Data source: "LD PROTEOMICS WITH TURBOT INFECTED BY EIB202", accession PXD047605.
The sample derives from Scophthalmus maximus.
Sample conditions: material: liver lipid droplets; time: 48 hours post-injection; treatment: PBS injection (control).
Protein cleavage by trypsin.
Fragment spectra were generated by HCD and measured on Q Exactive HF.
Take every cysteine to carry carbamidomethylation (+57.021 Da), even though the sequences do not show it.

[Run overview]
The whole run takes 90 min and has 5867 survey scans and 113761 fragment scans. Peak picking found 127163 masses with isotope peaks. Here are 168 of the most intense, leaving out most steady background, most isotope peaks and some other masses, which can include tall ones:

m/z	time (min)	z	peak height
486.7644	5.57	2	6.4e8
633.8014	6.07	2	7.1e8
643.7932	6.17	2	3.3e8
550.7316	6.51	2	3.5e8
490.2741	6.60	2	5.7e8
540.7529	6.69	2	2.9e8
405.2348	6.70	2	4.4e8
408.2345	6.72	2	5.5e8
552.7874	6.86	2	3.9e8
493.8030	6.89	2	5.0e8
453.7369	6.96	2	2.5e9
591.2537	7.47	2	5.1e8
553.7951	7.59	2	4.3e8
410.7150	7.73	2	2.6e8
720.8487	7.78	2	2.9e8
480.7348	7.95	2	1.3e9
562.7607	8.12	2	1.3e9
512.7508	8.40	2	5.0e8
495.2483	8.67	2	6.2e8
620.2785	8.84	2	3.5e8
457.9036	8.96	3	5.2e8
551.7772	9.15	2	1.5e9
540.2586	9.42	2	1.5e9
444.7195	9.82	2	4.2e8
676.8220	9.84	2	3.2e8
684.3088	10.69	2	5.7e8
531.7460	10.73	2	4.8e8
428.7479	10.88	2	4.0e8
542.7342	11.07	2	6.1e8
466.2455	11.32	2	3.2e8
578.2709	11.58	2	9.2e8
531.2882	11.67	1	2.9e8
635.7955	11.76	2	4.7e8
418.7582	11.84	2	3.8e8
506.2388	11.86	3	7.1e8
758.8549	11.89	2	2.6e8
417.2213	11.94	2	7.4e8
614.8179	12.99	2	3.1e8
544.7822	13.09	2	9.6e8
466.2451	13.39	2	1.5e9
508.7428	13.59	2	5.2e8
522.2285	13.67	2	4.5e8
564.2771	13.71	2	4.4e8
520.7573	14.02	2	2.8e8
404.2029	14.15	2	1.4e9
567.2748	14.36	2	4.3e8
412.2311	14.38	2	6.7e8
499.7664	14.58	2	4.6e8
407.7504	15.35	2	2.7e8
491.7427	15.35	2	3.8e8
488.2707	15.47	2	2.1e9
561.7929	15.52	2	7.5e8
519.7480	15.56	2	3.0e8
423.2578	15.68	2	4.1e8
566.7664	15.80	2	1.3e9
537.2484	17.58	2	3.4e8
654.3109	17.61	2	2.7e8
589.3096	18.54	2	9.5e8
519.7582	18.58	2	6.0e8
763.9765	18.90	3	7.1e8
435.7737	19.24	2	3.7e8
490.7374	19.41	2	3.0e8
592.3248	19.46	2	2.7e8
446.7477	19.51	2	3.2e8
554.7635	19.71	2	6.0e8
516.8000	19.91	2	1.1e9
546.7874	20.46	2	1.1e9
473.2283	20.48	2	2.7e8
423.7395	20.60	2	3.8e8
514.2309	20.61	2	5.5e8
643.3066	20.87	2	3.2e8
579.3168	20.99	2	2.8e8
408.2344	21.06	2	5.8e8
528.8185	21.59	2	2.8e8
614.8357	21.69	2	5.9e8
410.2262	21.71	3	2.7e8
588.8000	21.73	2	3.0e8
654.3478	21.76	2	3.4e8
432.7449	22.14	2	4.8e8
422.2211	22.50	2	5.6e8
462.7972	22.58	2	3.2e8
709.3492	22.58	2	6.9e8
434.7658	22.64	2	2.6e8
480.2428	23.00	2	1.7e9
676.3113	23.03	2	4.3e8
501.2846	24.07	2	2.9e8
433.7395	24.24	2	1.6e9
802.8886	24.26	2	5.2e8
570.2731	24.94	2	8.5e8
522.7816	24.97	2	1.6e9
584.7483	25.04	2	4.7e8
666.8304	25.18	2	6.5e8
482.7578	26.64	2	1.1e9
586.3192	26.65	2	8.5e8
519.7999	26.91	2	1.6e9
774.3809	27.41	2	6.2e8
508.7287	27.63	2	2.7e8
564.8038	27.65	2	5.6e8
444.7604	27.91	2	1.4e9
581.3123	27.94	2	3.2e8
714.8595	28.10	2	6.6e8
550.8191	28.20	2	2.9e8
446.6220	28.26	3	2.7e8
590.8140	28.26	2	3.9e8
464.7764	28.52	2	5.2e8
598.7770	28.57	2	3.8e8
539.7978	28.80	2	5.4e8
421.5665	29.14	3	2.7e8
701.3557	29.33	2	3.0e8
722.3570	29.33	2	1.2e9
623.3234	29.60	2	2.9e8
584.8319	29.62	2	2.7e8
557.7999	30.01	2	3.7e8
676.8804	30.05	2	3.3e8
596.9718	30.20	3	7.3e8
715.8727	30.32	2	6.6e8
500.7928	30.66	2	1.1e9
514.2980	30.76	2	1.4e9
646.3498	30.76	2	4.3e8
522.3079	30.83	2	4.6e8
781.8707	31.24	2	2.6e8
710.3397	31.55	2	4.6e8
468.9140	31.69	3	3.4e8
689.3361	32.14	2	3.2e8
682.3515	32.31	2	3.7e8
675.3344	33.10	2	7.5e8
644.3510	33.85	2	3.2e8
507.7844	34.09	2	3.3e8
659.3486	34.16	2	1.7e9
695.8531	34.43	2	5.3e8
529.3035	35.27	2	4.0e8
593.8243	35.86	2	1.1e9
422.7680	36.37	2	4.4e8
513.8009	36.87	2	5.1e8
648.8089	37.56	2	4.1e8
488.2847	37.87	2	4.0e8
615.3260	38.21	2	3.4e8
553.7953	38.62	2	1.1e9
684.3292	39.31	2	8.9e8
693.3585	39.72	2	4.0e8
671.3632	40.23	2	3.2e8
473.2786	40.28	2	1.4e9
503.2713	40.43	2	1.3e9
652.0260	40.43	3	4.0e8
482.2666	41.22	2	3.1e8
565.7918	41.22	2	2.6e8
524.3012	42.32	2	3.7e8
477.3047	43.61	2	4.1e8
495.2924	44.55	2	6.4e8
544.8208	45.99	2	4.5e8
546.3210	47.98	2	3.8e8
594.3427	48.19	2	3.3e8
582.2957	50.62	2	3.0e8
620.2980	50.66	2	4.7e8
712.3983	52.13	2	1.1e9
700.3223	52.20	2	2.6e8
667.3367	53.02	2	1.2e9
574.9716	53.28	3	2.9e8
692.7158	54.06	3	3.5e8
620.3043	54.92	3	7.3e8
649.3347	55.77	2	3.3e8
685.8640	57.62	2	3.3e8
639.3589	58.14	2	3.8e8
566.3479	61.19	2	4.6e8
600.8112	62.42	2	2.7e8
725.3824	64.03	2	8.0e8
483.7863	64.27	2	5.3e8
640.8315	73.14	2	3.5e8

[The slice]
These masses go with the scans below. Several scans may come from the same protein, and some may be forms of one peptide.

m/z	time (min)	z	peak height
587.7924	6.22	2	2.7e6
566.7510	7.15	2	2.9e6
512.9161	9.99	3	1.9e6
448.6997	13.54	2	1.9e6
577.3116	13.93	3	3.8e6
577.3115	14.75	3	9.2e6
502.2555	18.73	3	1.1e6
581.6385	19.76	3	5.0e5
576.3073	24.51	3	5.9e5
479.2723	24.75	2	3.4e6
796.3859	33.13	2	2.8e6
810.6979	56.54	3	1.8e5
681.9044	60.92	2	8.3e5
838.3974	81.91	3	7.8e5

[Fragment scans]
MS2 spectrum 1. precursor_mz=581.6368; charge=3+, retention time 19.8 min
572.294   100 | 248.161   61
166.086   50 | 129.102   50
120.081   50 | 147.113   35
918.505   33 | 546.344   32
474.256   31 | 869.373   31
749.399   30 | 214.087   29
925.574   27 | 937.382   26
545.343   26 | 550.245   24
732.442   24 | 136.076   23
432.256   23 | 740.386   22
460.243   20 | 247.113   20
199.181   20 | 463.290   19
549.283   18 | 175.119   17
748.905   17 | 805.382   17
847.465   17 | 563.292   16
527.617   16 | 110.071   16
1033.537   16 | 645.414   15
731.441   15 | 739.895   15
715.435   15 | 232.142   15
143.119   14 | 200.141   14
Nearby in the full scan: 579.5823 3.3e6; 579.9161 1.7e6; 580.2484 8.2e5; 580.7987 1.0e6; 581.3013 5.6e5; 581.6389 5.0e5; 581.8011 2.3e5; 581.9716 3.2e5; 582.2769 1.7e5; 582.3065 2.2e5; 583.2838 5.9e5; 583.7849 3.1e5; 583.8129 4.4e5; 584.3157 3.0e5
Potential peptides:
- VM(ox)QEEGQPLKLPETK - 0.90
Protein: PAT complex subunit CCDC47 (F2P81_015309, A0A6A4SKC9)
Fragment ions: {"y2": 248.161, "y1-H2O": 129.102, "y1": 147.113, "y4": 474.256, "y8": 925.574, "y13-NH3++": 740.386, "b2": 247.113, "y8++": 463.290, "y13++": 748.905, "y13-H2O++": 739.895, "y6": 715.435}

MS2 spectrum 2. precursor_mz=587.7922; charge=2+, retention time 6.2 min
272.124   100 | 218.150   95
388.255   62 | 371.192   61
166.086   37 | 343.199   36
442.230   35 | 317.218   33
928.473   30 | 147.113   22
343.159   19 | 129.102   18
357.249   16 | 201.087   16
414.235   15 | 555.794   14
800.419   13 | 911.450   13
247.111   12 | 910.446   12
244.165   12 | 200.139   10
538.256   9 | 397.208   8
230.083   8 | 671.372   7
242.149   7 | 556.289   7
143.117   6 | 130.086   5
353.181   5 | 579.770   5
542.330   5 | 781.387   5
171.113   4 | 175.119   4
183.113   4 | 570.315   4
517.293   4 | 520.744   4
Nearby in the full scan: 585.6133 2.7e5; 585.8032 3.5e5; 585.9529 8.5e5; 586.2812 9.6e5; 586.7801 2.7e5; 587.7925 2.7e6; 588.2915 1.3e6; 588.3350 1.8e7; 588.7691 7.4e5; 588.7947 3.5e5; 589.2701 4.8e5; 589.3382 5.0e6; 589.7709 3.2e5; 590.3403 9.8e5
Relative to scan 1, this peptide measures about 568.32 Da lighter. Recurring here: scan 1's b2 and y1. Moved by the same mass: that scan's y8 to 357.249 (y3 here).
Potential peptides:
- VM(ox)QEEGQPLK - 0.99
Protein: PAT complex subunit CCDC47 (F2P81_015309, A0A6A4SKC9)
Fragment ions: {"y8": 928.473, "y1": 147.113, "y1-H2O": 129.102, "y3": 357.249, "precursor-CH4SO++": 555.794, "y7": 800.419, "y8-NH3": 911.450, "b2": 247.111, "y9++": 538.256, "y6": 671.372, "y1-NH3": 130.086, "y5": 542.330, "b2-CH4SO": 183.113}

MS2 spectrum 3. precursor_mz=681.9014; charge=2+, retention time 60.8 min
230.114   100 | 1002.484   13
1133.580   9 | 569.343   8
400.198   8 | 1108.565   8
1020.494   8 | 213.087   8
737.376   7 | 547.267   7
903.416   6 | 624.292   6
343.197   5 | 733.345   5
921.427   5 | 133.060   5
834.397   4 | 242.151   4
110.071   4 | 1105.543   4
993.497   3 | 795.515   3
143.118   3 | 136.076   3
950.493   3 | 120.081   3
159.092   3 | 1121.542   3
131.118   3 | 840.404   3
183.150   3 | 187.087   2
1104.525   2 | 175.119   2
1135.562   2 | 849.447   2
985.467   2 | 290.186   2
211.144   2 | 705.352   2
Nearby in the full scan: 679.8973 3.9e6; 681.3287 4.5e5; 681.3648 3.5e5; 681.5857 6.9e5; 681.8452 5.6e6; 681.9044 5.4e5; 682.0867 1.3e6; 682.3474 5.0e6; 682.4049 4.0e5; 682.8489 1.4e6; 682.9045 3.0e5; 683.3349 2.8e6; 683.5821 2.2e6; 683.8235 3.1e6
Potential peptides:
- IDEPILLPPSIR - 0.90
Protein: protein-serine/threonine phosphatase (F2P81_010162, A0A2U9BMZ0)
Fragment ions: {"y5": 569.343, "y7": 795.515, "y1": 175.119}

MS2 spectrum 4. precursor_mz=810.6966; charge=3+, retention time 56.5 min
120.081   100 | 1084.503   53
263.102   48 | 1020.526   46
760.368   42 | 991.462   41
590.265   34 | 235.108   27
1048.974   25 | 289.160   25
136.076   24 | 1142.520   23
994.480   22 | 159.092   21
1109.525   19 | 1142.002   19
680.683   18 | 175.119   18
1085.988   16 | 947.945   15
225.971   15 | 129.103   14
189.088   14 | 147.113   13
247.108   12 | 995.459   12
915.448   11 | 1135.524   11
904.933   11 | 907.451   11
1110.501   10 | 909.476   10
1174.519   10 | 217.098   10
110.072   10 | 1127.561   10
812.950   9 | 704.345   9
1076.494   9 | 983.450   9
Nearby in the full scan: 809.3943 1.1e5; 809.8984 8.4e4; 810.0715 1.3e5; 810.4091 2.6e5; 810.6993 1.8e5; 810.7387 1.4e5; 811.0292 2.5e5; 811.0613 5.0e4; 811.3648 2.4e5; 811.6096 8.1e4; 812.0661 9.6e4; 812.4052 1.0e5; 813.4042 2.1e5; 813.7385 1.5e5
Potential peptides:
- FDADSSGRPTTWDSFGIWDNR - 0.99
Protein: protein-serine/threonine phosphatase (F2P81_010162, A0A2U9BMZ0)
Fragment ions: {"F immonium": 120.081, "y19++": 1084.503, "b2": 263.102, "y6": 760.368, "y17++": 991.462, "y4": 590.265, "a2": 235.108, "y18++": 1048.974, "y2": 289.160, "y8": 994.480, "W immonium": 159.092, "y20++": 1142.002, "y1": 175.119, "y16++": 947.945, "b11": 1135.524, "y7": 907.451}

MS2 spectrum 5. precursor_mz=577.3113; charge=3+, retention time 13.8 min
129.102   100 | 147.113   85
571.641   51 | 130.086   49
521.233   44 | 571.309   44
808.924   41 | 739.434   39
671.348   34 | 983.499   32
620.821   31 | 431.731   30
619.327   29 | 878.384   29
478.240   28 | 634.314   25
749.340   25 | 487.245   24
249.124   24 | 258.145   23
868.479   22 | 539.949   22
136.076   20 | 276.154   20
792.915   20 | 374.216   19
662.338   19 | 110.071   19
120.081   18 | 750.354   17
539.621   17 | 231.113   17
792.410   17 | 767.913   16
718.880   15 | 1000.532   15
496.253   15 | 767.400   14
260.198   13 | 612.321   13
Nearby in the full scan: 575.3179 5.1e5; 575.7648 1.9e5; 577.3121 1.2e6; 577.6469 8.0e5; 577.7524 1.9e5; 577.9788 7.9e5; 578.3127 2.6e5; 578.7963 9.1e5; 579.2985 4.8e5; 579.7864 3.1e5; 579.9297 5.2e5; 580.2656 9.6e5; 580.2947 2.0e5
Potential peptides: unknown

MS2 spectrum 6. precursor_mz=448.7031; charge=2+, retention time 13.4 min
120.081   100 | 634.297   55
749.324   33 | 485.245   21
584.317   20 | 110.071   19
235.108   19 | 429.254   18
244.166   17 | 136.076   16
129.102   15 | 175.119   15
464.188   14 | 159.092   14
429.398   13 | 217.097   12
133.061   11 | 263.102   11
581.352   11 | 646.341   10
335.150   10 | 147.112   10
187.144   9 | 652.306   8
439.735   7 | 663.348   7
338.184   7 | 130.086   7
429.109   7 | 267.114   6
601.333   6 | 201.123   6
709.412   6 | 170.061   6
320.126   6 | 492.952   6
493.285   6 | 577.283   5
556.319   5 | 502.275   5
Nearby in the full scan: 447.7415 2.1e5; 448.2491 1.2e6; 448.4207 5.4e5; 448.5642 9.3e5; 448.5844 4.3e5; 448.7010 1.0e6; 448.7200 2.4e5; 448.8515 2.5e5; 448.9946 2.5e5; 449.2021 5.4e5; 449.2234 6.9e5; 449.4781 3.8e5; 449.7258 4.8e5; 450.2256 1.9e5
Potential peptides:
- FDGECLR - 0.90
Protein: Kazal-like domain-containing protein (F2P81_020862, A0A6A4S1I4)
Fragment ions: {"F immonium": 120.081, "y5": 634.297, "y6": 749.324, "a2": 235.108, "y1": 175.119, "b2": 263.102, "b3": 320.126, "y4": 577.283}

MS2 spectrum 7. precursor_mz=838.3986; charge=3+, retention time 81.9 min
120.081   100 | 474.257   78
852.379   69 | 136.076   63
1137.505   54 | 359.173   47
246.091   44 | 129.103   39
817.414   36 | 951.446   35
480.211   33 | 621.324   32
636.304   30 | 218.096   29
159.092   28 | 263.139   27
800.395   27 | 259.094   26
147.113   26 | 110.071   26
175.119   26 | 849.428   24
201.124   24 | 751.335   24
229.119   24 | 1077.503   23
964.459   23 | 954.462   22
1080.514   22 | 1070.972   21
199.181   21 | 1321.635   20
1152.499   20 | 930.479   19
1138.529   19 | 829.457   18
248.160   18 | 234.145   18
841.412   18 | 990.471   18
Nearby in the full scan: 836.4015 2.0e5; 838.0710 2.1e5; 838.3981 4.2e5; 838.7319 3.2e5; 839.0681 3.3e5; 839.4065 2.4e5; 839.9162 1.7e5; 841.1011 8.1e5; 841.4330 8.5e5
Potential peptides:
- YGLPDSLAIVSEMGEVTDGVMDSK - 0.90
Protein: PAT complex subunit CCDC47 (F2P81_015309, A0A6A4SKC9)
Fragment ions: {"y8": 852.379, "Y immonium": 136.076, "y11": 1137.505, "y1-H2O": 129.103, "b8": 817.414, "y9": 951.446, "y4": 480.211, "y6": 636.304, "y1": 147.113, "y7": 751.335, "b9": 930.479, "y22-NH3++": 1138.529, "y2": 234.145}

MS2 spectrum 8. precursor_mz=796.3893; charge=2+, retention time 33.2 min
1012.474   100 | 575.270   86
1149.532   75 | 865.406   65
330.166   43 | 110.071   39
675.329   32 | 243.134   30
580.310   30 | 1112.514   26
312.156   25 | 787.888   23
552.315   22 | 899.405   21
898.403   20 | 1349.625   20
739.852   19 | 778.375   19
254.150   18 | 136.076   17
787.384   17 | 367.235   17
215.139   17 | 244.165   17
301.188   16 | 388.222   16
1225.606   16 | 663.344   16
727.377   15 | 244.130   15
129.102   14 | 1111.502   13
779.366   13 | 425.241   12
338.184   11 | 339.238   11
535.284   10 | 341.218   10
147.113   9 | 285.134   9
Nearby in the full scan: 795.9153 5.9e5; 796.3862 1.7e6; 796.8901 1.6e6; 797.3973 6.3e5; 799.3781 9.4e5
Potential peptides:
- IESIHFSDQFSGPK - 0.99
Protein: PAT complex subunit CCDC47 (F2P81_015309, A0A6A4SKC9)
Fragment ions: {"y9": 1012.474, "y10++": 575.270, "y10": 1149.532, "y8": 865.406, "b3": 330.166, "H immonium": 110.071, "y12++": 675.329, "b2": 243.134, "b5": 580.310, "b3-H2O": 312.156, "precursor-H2O++ M+1": 787.888, "a5": 552.315, "y13++": 739.852, "y7": 778.375, "precursor-H2O++": 787.384, "a2": 215.139, "y2": 244.165, "y3": 301.188, "y4": 388.222, "y6": 663.344, "b6": 727.377, "y1-H2O": 129.102, "b4-H2O": 425.241, "int. SIH": 338.184, "y5": 535.284, "y1": 147.113, "int. HF": 285.134}

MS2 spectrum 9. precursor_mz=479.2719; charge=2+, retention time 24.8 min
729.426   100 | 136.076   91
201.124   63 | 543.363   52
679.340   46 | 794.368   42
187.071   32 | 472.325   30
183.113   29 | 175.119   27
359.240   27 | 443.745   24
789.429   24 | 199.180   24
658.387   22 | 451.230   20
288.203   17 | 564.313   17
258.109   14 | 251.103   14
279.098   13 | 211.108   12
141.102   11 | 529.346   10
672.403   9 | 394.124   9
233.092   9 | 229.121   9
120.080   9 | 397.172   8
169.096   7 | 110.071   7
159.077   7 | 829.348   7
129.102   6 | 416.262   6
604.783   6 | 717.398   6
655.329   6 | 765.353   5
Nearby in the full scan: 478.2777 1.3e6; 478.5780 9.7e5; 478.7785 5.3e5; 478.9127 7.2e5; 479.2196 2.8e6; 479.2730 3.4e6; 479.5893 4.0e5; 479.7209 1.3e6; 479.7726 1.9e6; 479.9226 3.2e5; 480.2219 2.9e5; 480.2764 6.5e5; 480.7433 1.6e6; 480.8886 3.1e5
Potential peptides:
- EVGEALALR - 0.99
Protein: alcohol dehydrogenase (NADP(+)) (akr1a1a, A0A8D3CDI9)
Fragment ions: {"y7": 729.426, "a2": 201.124, "y5": 543.363, "int. GE": 187.071, "y4": 472.325, "y1": 175.119, "y3": 359.240, "y2": 288.203, "int. GEA": 258.109, "b2-H2O": 211.108, "y6": 672.403, "b2": 229.121, "b4-H2O": 397.172, "int. GE-CO": 159.077}
Probable co-eluting peptide: YDDIFER/2 at m/z 479.22, with b2 279.098, b3 394.124, y3 451.230, y4 564.313, y5 679.340, y6 794.368

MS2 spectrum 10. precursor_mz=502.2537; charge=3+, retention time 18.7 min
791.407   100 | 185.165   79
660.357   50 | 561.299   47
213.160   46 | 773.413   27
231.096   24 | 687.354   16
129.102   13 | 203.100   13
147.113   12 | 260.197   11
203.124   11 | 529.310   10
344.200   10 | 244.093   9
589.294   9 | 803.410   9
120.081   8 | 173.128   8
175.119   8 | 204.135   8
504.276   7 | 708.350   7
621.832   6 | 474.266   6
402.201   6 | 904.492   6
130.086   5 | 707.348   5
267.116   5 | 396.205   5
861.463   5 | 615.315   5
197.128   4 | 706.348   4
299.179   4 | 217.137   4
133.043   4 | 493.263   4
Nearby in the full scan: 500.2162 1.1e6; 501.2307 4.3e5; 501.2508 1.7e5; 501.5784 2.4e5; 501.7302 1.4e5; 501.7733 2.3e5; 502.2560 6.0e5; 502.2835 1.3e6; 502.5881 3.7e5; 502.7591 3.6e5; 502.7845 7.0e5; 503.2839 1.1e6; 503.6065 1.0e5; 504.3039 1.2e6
Potential peptides:
- MMRPVCDQVQIK - 0.90
Protein: PAT complex subunit CCDC47 (F2P81_015309, A0A6A4SKC9)
Fragment ions: {"y11++": 687.354, "y1-H2O": 129.102, "y1": 147.113, "y2": 260.197, "y10++": 621.832, "y1-NH3": 130.086, "b5": 615.315, "C(cam) immonium": 133.043}
Probable co-eluting peptide: VIMVGSGGVGK/2 at m/z 502.28, with y2 204.135, b2 213.160, b3 344.200, y6 504.276, y7 561.299, y9 791.407, y10 904.492

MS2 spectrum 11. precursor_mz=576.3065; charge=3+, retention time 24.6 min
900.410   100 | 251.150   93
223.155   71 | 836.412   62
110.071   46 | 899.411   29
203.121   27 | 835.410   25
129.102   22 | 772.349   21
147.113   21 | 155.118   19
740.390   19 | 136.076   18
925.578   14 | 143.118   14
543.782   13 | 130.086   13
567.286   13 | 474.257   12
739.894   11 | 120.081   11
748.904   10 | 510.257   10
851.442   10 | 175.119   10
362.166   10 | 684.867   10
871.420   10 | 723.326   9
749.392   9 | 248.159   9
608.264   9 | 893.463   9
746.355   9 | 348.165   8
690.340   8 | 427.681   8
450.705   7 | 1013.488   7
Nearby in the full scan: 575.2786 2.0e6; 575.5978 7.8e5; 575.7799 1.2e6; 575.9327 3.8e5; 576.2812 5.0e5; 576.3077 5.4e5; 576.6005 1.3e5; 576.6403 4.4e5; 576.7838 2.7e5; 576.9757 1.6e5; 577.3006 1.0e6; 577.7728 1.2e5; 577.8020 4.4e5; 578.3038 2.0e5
Against scan 1, the neutral mass is about 15.99 Da lighter. The peaks in common include that scan's y1, y2, y4, y8 and y13++.
Potential peptides:
- VMQEEGQPLKLPETK - 0.99
Protein: PAT complex subunit CCDC47 (F2P81_015309, A0A6A4SKC9)
Fragment ions: {"b8": 899.411, "a2": 203.121, "y1-H2O": 129.102, "y1": 147.113, "b13++": 740.390, "y8": 925.578, "y1-NH3": 130.086, "y4": 474.257, "y13-H2O++": 739.894, "y13++": 748.904, "y12++": 684.867, "y2": 248.159}

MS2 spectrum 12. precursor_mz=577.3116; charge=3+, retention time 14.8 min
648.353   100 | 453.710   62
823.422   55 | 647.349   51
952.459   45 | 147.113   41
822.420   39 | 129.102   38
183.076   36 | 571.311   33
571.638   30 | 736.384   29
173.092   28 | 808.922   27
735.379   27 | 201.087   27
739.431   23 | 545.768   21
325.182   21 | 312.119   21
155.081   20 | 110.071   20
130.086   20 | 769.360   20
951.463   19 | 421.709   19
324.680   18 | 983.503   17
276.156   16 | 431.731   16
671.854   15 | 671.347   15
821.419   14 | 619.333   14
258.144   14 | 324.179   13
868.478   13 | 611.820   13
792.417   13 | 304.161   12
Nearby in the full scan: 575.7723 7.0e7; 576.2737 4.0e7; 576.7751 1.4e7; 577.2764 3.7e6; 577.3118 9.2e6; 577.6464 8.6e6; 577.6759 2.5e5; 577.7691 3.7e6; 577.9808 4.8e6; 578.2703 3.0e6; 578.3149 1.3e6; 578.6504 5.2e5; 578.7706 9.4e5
Potential peptides:
- INDGLELLDKENKTK - 0.20
- GELDAVTQAKAKLEEK - 0.15
More than one sequence is compatible with the scan.
Protein: Cellular tumor antigen p53 (F2P81_018346, A0A6A4SDQ0), if the peptide is right
Fragment ions for the first candidate: {"y1": 147.113, "y1-H2O": 129.102, "precursor-H2O+++": 571.311, "precursor-NH3+++": 571.638, "y14++": 808.922, "y1-NH3": 130.086, "b9": 983.503, "y7++": 431.731, "y5": 619.333, "b8": 868.478, "b11-H2O++": 611.820, "b14++": 792.417}

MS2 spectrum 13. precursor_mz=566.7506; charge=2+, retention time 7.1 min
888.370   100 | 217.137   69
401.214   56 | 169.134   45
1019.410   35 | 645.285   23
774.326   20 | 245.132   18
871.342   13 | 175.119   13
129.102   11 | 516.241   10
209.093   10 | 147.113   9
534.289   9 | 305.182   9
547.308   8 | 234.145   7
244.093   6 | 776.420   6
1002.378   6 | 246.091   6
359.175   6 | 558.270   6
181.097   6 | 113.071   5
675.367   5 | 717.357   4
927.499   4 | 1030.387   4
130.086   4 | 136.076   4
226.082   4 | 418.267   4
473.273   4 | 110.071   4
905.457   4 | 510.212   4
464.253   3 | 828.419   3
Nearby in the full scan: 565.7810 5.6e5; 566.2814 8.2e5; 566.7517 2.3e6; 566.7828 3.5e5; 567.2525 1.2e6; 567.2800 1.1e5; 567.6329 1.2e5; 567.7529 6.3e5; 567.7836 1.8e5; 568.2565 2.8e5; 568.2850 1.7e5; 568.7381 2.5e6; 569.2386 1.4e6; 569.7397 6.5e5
Potential peptides:
- IMNEEDPER - 0.99
Protein: PAT complex subunit CCDC47 (F2P81_015309, A0A6A4SKC9)
Fragment ions: {"y7": 888.370, "a2": 217.137, "y3": 401.214, "y8": 1019.410, "y5": 645.285, "y6": 774.326, "b2": 245.132, "y7-NH3": 871.342, "y1": 175.119, "y4": 516.241, "int. NE": 244.093, "y8-NH3": 1002.378, "int. MN": 246.091, "b3": 359.175, "int. NE-H2O": 226.082, "y8++": 510.212}

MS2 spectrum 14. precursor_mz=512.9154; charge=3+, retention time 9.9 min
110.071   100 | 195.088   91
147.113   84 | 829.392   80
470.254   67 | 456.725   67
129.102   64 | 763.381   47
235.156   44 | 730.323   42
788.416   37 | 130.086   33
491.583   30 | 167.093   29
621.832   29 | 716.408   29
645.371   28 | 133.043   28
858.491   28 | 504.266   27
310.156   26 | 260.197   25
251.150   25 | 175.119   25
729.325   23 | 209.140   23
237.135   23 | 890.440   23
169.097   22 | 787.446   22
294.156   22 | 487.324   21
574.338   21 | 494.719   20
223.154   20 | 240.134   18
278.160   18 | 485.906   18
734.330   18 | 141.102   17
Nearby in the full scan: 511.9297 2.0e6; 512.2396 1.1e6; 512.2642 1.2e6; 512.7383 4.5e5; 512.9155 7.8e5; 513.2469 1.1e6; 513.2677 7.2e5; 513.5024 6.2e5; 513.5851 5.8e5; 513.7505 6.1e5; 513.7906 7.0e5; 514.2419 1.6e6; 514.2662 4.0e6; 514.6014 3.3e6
Relative to scan 10, this peptide measures about 31.99 Da heavier. The peaks in common include scan 10's y1, y2 and y10++.
Potential peptides:
- M(ox)M(ox)RPVCDQVQIK - 0.90
Protein: PAT complex subunit CCDC47 (F2P81_015309, A0A6A4SKC9)
Fragment ions: {"y1": 147.113, "y1-H2O": 129.102, "y1-NH3": 130.086, "precursor-CH4SO+++": 491.583, "y10++": 621.832, "C(cam) immonium": 133.043, "y2": 260.197, "y7": 890.440, "y4": 487.324}

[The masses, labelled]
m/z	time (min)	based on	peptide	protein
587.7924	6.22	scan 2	VM(ox)QEEGQPLK	PAT complex subunit CCDC47 (A0A6A4SKC9)
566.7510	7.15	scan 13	IMNEEDPER	PAT complex subunit CCDC47 (A0A6A4SKC9)
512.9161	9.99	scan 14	M(ox)M(ox)RPVCDQVQIK	PAT complex subunit CCDC47 (A0A6A4SKC9)
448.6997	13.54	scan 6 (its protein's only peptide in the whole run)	FDGECLR	Kazal-like domain-containing protein (A0A6A4S1I4) (rests on one peptide)
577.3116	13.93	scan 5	no label	-
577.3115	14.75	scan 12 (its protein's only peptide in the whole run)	INDGLELLDKENKTK (only a guess)	Cellular tumor antigen p53 (A0A6A4SDQ0), if the peptide is right (rests on one peptide)
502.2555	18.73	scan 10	MMRPVCDQVQIK	PAT complex subunit CCDC47 (A0A6A4SKC9)
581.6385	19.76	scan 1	VM(ox)QEEGQPLKLPETK	PAT complex subunit CCDC47 (A0A6A4SKC9)
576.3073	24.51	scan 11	VMQEEGQPLKLPETK	PAT complex subunit CCDC47 (A0A6A4SKC9)
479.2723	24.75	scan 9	EVGEALALR	akr1a1a
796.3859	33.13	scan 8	IESIHFSDQFSGPK	PAT complex subunit CCDC47 (A0A6A4SKC9)
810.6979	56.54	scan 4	FDADSSGRPTTWDSFGIWDNR	protein-serine/threonine phosphatase (A0A2U9BMZ0)
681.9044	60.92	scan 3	IDEPILLPPSIR	protein-serine/threonine phosphatase (A0A2U9BMZ0)
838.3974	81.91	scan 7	YGLPDSLAIVSEMGEVTDGVMDSK	PAT complex subunit CCDC47 (A0A6A4SKC9)

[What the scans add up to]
- Scans 1, 2, 7, 8, 10, 11, 13 and 14: 6 peptides of PAT complex subunit CCDC47 (F2P81_015309, A0A6A4SKC9). These scans cover residues 288-299, 344-367, 379-407 and 495-503 of its 534 residues.
- Scans 3 and 4: 2 peptides of protein-serine/threonine phosphatase (F2P81_010162, A0A2U9BMZ0). These scans cover residues 92-124 of its 414 residues.